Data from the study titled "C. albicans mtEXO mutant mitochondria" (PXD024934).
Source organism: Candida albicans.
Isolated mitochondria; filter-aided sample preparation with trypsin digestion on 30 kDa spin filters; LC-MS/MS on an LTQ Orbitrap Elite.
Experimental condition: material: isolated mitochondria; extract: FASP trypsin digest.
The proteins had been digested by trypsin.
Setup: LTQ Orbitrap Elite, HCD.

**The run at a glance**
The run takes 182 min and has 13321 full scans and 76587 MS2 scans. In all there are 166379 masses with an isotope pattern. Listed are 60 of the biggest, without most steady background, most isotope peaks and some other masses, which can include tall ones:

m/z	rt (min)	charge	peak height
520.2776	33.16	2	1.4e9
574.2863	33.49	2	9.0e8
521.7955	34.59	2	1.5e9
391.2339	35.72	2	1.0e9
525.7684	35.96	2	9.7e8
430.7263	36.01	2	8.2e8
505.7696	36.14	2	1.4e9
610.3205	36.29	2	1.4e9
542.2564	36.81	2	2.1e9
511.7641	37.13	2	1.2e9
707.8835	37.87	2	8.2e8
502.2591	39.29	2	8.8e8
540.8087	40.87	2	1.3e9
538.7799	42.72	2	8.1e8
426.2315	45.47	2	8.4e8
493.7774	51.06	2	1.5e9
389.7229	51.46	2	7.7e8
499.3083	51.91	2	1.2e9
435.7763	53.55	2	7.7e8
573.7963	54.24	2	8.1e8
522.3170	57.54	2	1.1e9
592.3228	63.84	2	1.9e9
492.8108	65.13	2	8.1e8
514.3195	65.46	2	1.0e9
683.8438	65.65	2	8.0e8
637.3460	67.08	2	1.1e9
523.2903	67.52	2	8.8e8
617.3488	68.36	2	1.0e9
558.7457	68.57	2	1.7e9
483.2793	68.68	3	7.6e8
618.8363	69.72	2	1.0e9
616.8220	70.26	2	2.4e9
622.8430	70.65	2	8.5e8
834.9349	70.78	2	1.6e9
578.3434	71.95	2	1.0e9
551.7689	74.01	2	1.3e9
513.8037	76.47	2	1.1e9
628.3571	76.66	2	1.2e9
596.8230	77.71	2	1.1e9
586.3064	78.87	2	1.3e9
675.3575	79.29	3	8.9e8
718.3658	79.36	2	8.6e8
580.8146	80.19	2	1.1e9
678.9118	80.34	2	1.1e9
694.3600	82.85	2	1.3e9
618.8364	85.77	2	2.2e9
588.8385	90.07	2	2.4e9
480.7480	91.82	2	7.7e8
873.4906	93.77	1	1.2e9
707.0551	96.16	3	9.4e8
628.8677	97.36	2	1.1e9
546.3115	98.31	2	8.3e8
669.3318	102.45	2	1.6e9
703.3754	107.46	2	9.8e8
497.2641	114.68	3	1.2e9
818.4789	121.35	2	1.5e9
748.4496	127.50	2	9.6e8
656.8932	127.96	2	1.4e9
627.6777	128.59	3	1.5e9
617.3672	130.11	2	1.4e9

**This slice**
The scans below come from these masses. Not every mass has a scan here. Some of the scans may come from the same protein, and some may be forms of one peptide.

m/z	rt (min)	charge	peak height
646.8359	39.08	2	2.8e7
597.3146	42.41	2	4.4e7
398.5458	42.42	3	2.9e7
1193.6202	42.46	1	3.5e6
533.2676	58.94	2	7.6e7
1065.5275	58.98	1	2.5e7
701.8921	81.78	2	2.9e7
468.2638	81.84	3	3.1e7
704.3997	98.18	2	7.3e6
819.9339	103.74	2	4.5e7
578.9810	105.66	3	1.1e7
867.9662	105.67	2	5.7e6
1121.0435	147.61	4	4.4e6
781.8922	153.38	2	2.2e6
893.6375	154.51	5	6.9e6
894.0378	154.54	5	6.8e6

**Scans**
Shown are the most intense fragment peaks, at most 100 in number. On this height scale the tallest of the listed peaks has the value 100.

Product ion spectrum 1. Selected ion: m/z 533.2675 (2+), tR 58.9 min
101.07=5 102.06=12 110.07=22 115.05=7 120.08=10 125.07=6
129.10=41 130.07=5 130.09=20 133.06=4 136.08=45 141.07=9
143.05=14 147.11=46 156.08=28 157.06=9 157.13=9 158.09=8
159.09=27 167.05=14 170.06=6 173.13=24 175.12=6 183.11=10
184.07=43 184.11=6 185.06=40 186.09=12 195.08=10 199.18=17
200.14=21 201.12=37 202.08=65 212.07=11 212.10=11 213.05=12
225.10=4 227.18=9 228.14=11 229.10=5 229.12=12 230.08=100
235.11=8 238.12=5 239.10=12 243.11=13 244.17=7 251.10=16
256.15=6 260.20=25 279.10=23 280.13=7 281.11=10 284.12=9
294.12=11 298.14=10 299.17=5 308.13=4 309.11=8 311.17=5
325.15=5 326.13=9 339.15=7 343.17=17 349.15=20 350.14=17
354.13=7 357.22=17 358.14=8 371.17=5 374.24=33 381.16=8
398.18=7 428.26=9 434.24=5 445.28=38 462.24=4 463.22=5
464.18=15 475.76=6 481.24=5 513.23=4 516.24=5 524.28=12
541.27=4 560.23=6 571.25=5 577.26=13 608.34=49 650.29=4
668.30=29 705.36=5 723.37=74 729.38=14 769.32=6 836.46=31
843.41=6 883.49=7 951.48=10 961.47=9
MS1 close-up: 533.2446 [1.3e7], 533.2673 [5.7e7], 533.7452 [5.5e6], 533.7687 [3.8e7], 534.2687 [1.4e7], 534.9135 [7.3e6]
Annotation: 129.10 [y1-18], 130.09 [y1-17], 136.08 [imm(Y)], 147.11 [y1], 158.09 [internal AN-28], 186.09 [internal AN], 200.14 [internal NL-28], 201.12 [internal DL-28], 202.08 [a2], 212.07 [b2-18], 213.05 [b2-17], 228.14 [internal NL], 229.12 [internal DL], 230.08 [b2], 235.11 [internal YA], 251.10 [internal DY-28], 260.20 [y2], 279.10 [internal DY], 299.17 [internal ANL], 325.15 [b3-18], 326.13 [b3-17], 343.17 [b3], 349.15 [internal YAN], 350.14 [internal DYA], 357.22 [y3-17], 374.24 [y3], 428.26 [y4-17], 445.28 [y4], 463.22 [internal LDYA], 464.18 [internal DYAN], 608.34 [y5], 705.36 [y6-18], 723.37 [y6], 836.46 [y7], 951.48 [y8]
Match: NDLDYANLK - 99%

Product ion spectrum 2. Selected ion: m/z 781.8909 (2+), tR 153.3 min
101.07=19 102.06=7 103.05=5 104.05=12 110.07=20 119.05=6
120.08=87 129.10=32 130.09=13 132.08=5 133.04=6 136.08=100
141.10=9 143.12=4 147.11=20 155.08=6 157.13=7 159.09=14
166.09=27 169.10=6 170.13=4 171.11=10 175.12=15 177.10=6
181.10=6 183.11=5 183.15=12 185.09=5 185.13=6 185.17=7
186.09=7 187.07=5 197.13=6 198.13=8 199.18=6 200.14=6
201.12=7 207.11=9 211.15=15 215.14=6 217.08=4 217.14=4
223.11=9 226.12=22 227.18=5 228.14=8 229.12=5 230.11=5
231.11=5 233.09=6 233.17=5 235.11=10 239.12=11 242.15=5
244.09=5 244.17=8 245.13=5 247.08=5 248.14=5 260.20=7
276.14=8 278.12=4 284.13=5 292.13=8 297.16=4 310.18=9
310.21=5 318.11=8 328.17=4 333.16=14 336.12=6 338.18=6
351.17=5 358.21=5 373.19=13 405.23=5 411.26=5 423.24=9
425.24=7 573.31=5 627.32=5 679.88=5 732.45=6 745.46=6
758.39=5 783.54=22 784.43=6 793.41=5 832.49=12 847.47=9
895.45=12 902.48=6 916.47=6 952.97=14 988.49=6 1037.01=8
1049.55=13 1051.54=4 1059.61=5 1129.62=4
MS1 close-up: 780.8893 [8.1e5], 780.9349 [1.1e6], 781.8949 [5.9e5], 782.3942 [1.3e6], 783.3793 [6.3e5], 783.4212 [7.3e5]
Annotation: 101.07 [imm(Q)], 104.05 [imm(M)], 120.08 [imm(F)], 136.08 [imm(Y)], 166.09 [y1], 223.11 [y2], 310.21 [internal PLV], 318.11 [internal DMA], 333.16 [y3-18], 351.17 [y3], 358.21 [b6-17(2+)], 405.23 [b3-18], 423.24 [b3], 425.24 [internal PLVD], 627.32 [internal PLVDMA], 732.45 [b6], 847.47 [b7], 1049.55 [b9]
Match: KFFPLVDMAYQGF - 90%

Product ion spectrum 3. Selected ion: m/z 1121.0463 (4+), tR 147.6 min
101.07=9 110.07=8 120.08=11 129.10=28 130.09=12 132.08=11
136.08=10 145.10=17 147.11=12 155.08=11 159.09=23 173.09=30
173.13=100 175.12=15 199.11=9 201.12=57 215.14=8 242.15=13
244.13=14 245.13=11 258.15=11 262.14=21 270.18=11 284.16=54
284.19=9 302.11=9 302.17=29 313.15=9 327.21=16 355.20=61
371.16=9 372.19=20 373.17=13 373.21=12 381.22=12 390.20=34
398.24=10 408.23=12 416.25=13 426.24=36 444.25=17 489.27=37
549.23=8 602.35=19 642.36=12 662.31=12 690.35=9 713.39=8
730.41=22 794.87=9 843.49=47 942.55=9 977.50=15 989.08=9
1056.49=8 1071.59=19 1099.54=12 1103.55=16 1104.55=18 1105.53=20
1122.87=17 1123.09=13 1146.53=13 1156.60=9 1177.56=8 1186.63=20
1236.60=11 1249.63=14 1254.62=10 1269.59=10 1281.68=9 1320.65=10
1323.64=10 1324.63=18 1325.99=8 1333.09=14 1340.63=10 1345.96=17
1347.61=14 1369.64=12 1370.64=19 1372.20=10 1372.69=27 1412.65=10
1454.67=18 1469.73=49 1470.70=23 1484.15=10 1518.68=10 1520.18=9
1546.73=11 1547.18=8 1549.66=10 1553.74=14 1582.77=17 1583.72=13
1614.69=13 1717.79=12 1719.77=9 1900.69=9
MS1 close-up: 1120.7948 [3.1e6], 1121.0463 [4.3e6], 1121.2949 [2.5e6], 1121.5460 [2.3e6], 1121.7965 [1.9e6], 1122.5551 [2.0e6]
Annotation: 101.07 [imm(Q)], 110.07 [imm(H)], 129.10 [y1-18], 130.09 [y1-17], 145.10 [internal TA-28], 147.11 [y1], 155.08 [internal TA-18], 159.09 [imm(W)], 173.09 [internal TA], 173.13 [a2], 199.11 [internal PT], 201.12 [b2], 215.14 [internal LT], 242.15 [internal LQ], 244.13 [y2-18], 258.15 [internal GSI], 262.14 [y2], 284.16 [b3-18], 302.11 [internal WD], 302.17 [b3], 313.15 [internal NPT], 355.20 [b4-18], 371.16 [internal PEGS], 372.19 [y3-18], 373.17 [y3-17], 373.21 [b4], 390.20 [y3], 416.25 [a5], 426.24 [b5-18], 444.25 [b5], 489.27 [y4], 602.35 [y5], 713.39 [y6-17], 730.41 [y6], 843.49 [y7], 942.55 [y8], 1056.49 [b20-17(2+)], 1071.59 [y9], 1186.63 [y10], 1345.96 [y35(3+)], 1369.64 [y36(3+)], 1372.69 [y11]
Match: SLTAAPEGSIVLLHAC(cam)C(cam)HNPTGM(ox)DLTSEQWDEVLQIVQDK isolated at M+2 - 80% or SLTAAPEGSIVLLHAC(cam)C(cam)HN(deam)PTGM(ox)DLTSEQWDEVLQIVQDK isolated at M+1 - 5%
The extra dalton could be deamidation or an isotope peak.

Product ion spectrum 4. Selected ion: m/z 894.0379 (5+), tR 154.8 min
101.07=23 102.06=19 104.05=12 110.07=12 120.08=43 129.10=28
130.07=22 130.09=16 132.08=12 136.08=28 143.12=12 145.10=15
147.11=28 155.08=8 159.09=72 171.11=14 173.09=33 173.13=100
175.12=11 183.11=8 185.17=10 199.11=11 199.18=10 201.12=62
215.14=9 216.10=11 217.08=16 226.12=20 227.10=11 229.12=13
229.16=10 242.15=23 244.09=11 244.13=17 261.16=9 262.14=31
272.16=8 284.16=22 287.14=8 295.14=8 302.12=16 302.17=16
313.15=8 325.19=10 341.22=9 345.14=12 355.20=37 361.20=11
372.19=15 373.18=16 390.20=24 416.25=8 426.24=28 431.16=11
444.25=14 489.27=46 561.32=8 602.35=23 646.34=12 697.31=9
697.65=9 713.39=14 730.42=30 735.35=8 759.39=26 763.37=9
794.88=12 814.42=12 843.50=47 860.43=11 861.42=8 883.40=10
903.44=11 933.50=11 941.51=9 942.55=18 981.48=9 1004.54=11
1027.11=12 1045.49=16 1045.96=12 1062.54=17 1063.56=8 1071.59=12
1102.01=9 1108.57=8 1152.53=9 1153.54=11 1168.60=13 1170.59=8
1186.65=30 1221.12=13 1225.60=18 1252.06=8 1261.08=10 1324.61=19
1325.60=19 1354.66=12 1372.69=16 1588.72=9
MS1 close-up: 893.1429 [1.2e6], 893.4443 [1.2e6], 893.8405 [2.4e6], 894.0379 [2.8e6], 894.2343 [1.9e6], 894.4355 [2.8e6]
Annotation: 101.07 [imm(Q)], 102.06 [imm(E)], 104.05 [imm(M)], 110.07 [imm(H)], 129.10 [y1-18], 130.09 [y1-17], 145.10 [internal TA-28], 147.11 [y1], 155.08 [internal TA-18], 159.09 [imm(W)], 171.11 [internal PT-28], 173.09 [internal TA], 173.13 [a2], 183.11 [b2-18], 199.11 [internal PT], 201.12 [b2], 215.14 [internal LT], 216.10 [internal QD-28], 217.08 [internal SE], 227.10 [internal PE], 229.12 [internal DL], 242.15 [internal LQ], 244.09 [internal QD], 244.13 [y2-18], 262.14 [y2], 284.16 [b3-18], 295.14 [internal NPT-18], 302.12 [internal WD], 302.17 [b3], 313.15 [internal NPT], 341.22 [internal VLQ], 345.14 [internal SEQ], 355.20 [b4-18], 372.19 [y3-18], 373.18 [y3-17], 390.20 [y3], 416.25 [a5], 426.24 [b5-18], 431.16 [internal WDE], 444.25 [b5], 489.27 [y4], 602.35 [y5], 713.39 [y6-17], 730.42 [y6], 843.50 [y7], 942.55 [y8], 1071.59 [y9], 1186.65 [y10], 1372.69 [y11]
Match: SLTAAPEGSIVLLHAC(cam)C(cam)HNPTGMDLTSEQWDEVLQIVQDK isolated at M+3 - 80% or SLTAAPEGSIVLLHAC(cam)C(cam)HN(deam)PTGMDLTSEQWDEVLQIVQDK isolated at M+2 - 10%
The extra dalton could be deamidation or an isotope peak.

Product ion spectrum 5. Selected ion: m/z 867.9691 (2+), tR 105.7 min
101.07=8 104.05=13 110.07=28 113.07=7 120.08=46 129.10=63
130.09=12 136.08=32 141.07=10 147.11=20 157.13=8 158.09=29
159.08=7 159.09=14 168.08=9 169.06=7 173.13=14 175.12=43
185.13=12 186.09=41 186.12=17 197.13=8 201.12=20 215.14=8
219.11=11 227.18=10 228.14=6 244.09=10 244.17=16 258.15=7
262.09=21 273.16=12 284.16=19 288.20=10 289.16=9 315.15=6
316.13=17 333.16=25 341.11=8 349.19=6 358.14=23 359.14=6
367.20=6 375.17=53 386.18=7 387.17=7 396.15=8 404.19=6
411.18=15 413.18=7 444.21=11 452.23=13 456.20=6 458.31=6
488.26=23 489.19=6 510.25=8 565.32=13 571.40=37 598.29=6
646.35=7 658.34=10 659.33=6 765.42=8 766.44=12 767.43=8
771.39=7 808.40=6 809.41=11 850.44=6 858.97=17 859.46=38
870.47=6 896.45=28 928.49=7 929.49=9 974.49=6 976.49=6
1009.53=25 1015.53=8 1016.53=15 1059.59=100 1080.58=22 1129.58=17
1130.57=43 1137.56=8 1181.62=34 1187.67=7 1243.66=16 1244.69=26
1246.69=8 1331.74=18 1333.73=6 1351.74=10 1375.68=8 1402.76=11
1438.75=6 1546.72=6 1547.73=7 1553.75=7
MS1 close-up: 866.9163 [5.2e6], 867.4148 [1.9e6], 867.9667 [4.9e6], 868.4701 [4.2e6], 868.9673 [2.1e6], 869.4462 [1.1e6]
Annotation: 101.07 [a1], 120.08 [imm(F)], 158.09 [a2], 168.08 [b2-18], 169.06 [b2-17], 175.12 [y1], 186.09 [b2], 273.16 [internal SGK], 288.20 [y2], 315.15 [b3-18], 316.13 [b3-17], 333.16 [b3], 386.18 [b4-18], 387.17 [b4-17], 404.19 [b4], 458.31 [y4], 571.40 [y5], 658.34 [b7-18], 858.97 [prec-18(2+)], 859.46 [prec-17(2+)], 1059.59 [y9], 1331.74 [y12]
Match: QGFASGKPFEDIGLIR - 99%

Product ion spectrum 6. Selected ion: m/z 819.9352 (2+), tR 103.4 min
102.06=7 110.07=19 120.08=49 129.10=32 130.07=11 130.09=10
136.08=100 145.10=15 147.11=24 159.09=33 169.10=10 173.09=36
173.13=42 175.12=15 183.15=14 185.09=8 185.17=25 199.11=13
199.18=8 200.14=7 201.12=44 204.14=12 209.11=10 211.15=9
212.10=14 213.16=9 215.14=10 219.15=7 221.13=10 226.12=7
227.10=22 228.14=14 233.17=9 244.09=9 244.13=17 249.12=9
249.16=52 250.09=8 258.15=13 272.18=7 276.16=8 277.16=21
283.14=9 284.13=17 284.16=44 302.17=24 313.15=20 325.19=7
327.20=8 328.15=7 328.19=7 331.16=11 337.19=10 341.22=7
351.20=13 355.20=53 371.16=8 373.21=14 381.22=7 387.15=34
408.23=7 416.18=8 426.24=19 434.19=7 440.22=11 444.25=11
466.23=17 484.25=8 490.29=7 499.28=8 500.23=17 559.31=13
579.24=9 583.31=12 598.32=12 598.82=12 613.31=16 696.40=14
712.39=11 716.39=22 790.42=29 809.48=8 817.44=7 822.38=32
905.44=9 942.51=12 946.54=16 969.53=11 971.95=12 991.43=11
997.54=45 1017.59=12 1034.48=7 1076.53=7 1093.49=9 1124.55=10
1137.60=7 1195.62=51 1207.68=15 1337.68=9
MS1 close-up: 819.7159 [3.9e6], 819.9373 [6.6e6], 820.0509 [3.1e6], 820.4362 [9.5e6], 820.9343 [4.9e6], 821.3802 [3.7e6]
Annotation: 102.06 [imm(E)], 110.07 [imm(H)], 173.13 [a2], 201.12 [b2], 226.12 [internal TAA-18], 244.13 [internal TAA], 250.09 [y2], 258.15 [internal GSI], 284.13 [internal PEG], 284.16 [b3-18], 302.17 [b3], 355.20 [b4-18], 371.16 [internal PEGS], 373.21 [b4], 387.15 [y3], 426.24 [b5-18], 444.25 [b5], 484.25 [internal PEGSI], 500.23 [y4], 583.31 [internal PEGSIV], 598.32 [y11(2+)], 613.31 [y5], 712.39 [y6], 969.53 [y9], 1195.62 [y11], 1337.68 [y13]
Match: SLTAAPEGSIVLLHAC(cam) - 99%

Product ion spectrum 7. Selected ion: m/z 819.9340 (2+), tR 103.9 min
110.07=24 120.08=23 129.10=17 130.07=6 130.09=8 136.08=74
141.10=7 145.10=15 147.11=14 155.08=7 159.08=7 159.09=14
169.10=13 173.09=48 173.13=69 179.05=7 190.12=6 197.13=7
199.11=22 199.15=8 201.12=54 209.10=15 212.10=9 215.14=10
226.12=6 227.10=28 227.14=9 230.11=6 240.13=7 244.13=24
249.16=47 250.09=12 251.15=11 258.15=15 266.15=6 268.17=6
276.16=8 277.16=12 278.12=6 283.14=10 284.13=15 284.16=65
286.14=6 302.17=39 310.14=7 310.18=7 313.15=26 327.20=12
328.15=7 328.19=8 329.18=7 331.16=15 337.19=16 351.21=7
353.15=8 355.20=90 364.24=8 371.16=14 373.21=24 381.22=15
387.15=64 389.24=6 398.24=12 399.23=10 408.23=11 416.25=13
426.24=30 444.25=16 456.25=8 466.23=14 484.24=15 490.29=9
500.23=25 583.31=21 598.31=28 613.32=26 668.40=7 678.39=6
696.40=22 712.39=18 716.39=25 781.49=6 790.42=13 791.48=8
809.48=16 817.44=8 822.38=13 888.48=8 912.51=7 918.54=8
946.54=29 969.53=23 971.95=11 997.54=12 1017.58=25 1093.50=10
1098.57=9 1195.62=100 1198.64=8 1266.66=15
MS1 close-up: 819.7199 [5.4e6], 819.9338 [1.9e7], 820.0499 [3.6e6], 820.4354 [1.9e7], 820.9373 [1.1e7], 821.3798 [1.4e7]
Same precursor as scan 6. Shared peaks include that scan's y2, y3, y4, y5, y6, y9, y11 and y11(2+).
Annotation: 110.07 [imm(H)], 141.10 [internal AP-28], 145.10 [internal TA-28], 155.08 [internal TA-18], 169.10 [internal AP], 173.09 [internal TA], 173.13 [a2], 179.05 [y1], 197.13 [internal LT-18], 199.11 [internal PE-28], 201.12 [b2], 209.10 [internal HA], 215.14 [internal LT], 226.12 [internal TAA-18], 227.10 [internal PE], 240.13 [internal AAP], 244.13 [internal TAA], 250.09 [y2], 251.15 [internal LH], 258.15 [internal GSI], 284.13 [internal PEG], 284.16 [b3-18], 302.17 [b3], 355.20 [b4-18], 364.24 [internal LLH], 371.16 [internal PEGS], 373.21 [b4], 387.15 [y3], 416.25 [a5], 426.24 [b5-18], 444.25 [b5], 484.24 [internal PEGSI], 500.23 [y4], 583.31 [internal PEGSIV], 598.31 [y11(2+)], 613.32 [y5], 712.39 [y6], 969.53 [y9], 1098.57 [y10], 1195.62 [y11], 1266.66 [y12]
Match: SLTAAPEGSIVLLHAC(cam) - 99%

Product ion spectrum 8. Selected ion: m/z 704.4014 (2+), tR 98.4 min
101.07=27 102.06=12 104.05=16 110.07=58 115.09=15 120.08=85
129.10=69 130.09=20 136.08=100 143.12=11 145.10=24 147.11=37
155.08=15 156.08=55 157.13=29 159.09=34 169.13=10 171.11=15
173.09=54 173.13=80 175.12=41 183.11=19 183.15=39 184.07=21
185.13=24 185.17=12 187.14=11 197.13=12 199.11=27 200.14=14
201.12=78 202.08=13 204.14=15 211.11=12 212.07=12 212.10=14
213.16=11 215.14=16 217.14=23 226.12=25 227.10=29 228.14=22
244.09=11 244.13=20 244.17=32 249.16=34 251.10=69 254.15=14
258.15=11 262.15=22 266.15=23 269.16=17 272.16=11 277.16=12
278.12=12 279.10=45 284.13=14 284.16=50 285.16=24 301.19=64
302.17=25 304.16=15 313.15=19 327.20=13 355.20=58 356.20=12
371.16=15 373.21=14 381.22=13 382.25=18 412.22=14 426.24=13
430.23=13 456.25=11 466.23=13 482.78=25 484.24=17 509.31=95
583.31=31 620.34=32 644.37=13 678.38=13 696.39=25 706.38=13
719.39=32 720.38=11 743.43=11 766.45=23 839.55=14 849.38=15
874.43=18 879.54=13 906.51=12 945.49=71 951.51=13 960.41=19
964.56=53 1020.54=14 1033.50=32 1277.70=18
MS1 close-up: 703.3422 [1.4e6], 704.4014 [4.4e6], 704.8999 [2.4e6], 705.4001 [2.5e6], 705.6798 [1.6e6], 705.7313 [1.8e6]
Against scan 7, the neutral mass is about 231.07 Da lighter. Recurring here: that scan's b2, b3 and b4. Moved by the same mass, divided by the ion's charge: scan 7's y3 to 156.08 (y1 here), y4 to 269.16 (y2 here), y5 to 382.25 (y3 here), y11 to 964.56 (y9 here), y11(2+) to 482.78 (y9(2+) here).
Annotation: 102.06 [imm(E)], 110.07 [imm(H)], 156.08 [y1], 173.13 [a2], 183.11 [b2-18], 201.12 [b2], 226.12 [internal TAA-18], 244.13 [internal TAA], 258.15 [internal GSI], 269.16 [y2], 284.13 [internal PEG], 284.16 [b3-18], 302.17 [b3], 355.20 [b4-18], 371.16 [internal PEGS], 373.21 [b4], 382.25 [y3], 426.24 [b5-18], 482.78 [y9(2+)], 484.24 [internal PEGSI], 583.31 [internal PEGSIV], 964.56 [y9]
Match: SLTAAPEGSIVLLH - 99%

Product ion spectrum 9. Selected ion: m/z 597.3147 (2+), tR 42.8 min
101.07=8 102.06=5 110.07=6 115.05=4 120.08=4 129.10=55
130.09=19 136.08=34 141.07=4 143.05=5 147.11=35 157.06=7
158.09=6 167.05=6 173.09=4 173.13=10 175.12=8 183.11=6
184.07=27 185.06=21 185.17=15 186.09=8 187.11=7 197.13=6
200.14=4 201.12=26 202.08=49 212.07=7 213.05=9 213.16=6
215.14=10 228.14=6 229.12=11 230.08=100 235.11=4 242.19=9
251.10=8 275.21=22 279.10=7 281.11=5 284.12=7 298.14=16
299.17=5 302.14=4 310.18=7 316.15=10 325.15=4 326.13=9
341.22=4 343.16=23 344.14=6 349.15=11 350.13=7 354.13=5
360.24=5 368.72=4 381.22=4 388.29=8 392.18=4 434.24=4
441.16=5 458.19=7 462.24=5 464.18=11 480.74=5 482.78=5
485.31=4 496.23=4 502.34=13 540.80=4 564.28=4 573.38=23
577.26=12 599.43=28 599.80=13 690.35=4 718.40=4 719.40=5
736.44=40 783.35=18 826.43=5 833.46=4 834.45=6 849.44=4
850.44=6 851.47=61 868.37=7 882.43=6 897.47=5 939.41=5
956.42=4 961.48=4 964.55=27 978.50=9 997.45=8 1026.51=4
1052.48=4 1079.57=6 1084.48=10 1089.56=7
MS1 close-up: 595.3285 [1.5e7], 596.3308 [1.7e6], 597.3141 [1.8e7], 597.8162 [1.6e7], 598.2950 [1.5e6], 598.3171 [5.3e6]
Relative to scan 1, this peptide measures about 128.09 Da heavier. The peaks in common include that scan's b2, b3 and y1. Shifted by that mass: that scan's y2 to 388.29 (y3 here), y3 to 502.34 (y4 here), y4 to 573.38 (y5 here), y5 to 736.44 (y6 here), y6 to 851.47 (y7 here).
Annotation: 129.10 [y1-18], 130.09 [y1-17], 136.08 [imm(Y)], 147.11 [y1], 158.09 [internal AN-28], 186.09 [internal AN], 200.14 [internal NL-28], 201.12 [internal DL-28], 202.08 [a2], 212.07 [b2-18], 213.05 [b2-17], 228.14 [internal NL], 229.12 [internal DL], 230.08 [b2], 235.11 [internal YA], 242.19 [internal LK], 251.10 [internal DY-28], 275.21 [y2], 279.10 [internal DY], 299.17 [internal ANL], 325.15 [b3-18], 326.13 [b3-17], 343.16 [b3], 349.15 [internal YAN], 350.13 [internal DYA], 368.72 [y6(2+)], 388.29 [y3], 392.18 [internal LDY], 441.16 [b4-17], 458.19 [b4], 462.24 [internal YANL], 464.18 [internal DYAN], 482.78 [y8(2+)], 485.31 [y4-17], 502.34 [y4], 573.38 [y5], 736.44 [y6], 833.46 [y7-18], 851.47 [y7], 964.55 [y8], 1079.57 [y9]
Match: NDLDYANLKK - 99%

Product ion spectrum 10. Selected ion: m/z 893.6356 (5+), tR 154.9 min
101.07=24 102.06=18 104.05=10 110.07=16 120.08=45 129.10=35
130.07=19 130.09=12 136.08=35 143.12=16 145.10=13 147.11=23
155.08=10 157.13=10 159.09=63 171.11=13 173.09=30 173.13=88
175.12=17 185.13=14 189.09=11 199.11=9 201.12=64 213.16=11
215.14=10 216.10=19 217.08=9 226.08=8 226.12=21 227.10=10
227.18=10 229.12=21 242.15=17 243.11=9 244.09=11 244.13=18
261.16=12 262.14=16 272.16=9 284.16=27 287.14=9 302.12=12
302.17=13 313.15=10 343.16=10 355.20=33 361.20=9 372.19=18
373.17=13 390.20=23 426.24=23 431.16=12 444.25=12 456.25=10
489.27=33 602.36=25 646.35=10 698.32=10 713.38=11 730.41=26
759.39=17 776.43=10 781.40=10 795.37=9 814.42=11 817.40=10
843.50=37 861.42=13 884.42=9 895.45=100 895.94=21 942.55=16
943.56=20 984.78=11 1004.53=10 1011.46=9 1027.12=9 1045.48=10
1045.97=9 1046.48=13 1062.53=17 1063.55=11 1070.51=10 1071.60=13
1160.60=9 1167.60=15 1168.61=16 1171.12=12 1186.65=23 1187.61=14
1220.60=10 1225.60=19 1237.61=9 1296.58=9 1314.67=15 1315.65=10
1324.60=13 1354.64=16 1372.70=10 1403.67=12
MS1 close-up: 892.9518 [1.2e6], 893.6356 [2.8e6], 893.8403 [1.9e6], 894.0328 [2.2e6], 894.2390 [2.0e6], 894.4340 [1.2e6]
Annotation: 101.07 [imm(Q)], 102.06 [imm(E)], 104.05 [imm(M)], 110.07 [imm(H)], 129.10 [y1-18], 130.09 [y1-17], 147.11 [y1], 159.09 [imm(W)], 173.13 [a2], 201.12 [b2], 244.13 [y2-18], 262.14 [y2], 284.16 [b3-18], 302.17 [b3], 313.15 [internal NPT], 343.16 [internal VQD], 355.20 [b4-18], 372.19 [y3-18], 373.17 [y3-17], 390.20 [y3], 426.24 [b5-18], 431.16 [internal WDE], 444.25 [b5], 456.25 [internal IVQD], 489.27 [y4], 602.36 [y5], 713.38 [y6-17], 730.41 [y6], 843.50 [y7], 1071.60 [y9], 1186.65 [y10], 1372.70 [y11]
Match: SLTAAPEGSIVLLHAC(cam)C(cam)HNPTGMDLTSEQWDEVLQIVQDK isolated at M+1 - 65% or SLTAAPEGSIVLLHAC(cam)C(cam)HN(deam)PTGMDLTSEQWDEVLQIVQDK - 20%
The extra dalton could be deamidation or an isotope peak.

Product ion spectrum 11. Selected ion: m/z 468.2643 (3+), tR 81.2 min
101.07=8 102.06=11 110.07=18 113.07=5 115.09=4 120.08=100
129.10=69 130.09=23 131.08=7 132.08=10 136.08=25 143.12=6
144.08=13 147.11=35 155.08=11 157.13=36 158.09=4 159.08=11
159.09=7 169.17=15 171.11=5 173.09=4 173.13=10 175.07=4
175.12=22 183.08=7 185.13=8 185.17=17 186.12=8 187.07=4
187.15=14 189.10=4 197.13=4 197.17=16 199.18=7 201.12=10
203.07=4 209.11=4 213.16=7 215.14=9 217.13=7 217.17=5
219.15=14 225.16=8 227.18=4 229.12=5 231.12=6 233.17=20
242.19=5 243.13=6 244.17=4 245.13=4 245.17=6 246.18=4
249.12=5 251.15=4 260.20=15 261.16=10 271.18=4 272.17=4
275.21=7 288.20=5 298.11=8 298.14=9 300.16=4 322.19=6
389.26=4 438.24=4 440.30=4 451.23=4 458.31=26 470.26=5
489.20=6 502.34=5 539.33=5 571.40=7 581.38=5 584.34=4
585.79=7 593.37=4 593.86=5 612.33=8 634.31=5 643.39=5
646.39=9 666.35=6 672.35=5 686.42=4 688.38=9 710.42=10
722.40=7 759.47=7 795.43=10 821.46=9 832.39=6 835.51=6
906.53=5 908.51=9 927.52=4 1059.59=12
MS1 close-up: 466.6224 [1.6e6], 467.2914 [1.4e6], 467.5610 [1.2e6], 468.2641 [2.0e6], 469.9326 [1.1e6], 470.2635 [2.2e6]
Compared with scan 5, this peptide measures about 332.15 Da lighter. The peaks in common include scan 5's y1, y2, y4, y5 and y9.
Annotation: 102.06 [imm(E)], 120.08 [imm(F)], 131.08 [a2], 158.09 [y1-17], 159.08 [b2], 175.12 [y1], 271.18 [y2-17], 288.20 [y2], 440.30 [y4-18], 458.31 [y4], 489.20 [internal PFED], 571.40 [y5], 686.42 [y6], 832.39 [b8], 1059.59 [y9]
Match: ASGKPFEDIGLIR - 90%

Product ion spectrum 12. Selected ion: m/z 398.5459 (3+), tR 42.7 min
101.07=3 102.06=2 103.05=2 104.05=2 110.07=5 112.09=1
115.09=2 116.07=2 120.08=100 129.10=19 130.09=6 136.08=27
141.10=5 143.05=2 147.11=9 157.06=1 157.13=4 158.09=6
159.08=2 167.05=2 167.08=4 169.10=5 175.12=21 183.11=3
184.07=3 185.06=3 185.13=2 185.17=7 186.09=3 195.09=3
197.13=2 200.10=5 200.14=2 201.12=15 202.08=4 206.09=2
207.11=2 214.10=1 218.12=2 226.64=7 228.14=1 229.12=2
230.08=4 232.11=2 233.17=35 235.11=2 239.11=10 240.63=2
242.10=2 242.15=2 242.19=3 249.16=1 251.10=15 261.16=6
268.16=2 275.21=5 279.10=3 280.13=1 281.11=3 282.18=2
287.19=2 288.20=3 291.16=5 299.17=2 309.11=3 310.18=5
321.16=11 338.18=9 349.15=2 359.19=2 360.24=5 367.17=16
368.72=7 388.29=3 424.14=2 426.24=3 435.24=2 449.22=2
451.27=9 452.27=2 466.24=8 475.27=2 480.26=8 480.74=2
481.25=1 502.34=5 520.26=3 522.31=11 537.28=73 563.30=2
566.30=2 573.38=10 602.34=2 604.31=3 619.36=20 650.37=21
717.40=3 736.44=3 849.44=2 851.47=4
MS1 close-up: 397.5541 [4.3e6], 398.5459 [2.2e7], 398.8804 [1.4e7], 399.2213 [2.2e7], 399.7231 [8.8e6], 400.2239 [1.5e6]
Same neutral mass as scan 9, in a different charge state and at about the same time. The peaks in common include scan 9's y1, y2, y3, y4, y5, y6, y6(2+) and y7.
Annotation: 129.10 [y1-18], 130.09 [y1-17], 136.08 [imm(Y)], 147.11 [y1], 202.08 [a2], 230.08 [b2], 275.21 [y2], 287.19 [y5(2+)], 368.72 [y6(2+)], 388.29 [y3], 426.24 [y7(2+)], 502.34 [y4], 573.38 [y5], 736.44 [y6], 851.47 [y7]
Match: NDLDYANLKK - 90%

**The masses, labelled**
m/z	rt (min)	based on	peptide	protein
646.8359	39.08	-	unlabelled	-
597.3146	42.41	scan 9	NDLDYANLKK	AAT1
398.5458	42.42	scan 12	NDLDYANLKK	AAT1
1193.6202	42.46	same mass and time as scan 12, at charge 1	NDLDYANLKK	AAT1
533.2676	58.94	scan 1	NDLDYANLK	AAT1
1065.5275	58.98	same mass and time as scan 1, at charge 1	NDLDYANLK	AAT1
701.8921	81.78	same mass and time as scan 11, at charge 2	ASGKPFEDIGLIR	AAT1
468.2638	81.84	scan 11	ASGKPFEDIGLIR	AAT1
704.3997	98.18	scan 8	SLTAAPEGSIVLLH	AAT1
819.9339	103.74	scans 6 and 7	SLTAAPEGSIVLLHAC(cam)	AAT1
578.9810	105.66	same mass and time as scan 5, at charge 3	QGFASGKPFEDIGLIR	AAT1
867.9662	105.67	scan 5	QGFASGKPFEDIGLIR	AAT1
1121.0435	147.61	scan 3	SLTAAPEGSIVLLHAC(cam)C(cam)HNPTGM(ox)DLTSEQWDEVLQIVQDK isolated at M+2 (uncertain)	AAT1
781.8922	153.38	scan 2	KFFPLVDMAYQGF	AAT1
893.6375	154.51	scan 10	SLTAAPEGSIVLLHAC(cam)C(cam)HNPTGMDLTSEQWDEVLQIVQDK isolated at M+1 (uncertain)	AAT1
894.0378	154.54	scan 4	SLTAAPEGSIVLLHAC(cam)C(cam)HNPTGMDLTSEQWDEVLQIVQDK isolated at M+3 (uncertain)	AAT1

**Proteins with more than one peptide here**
- Scans 1, 2, 3, 4, 5, 6, 7, 8, 9, 10, 11 and 12: 8 peptides of Aspartate transaminase (AAT1, A0A1D8PHC9). These scans cover residues 189-264 of its 437 residues.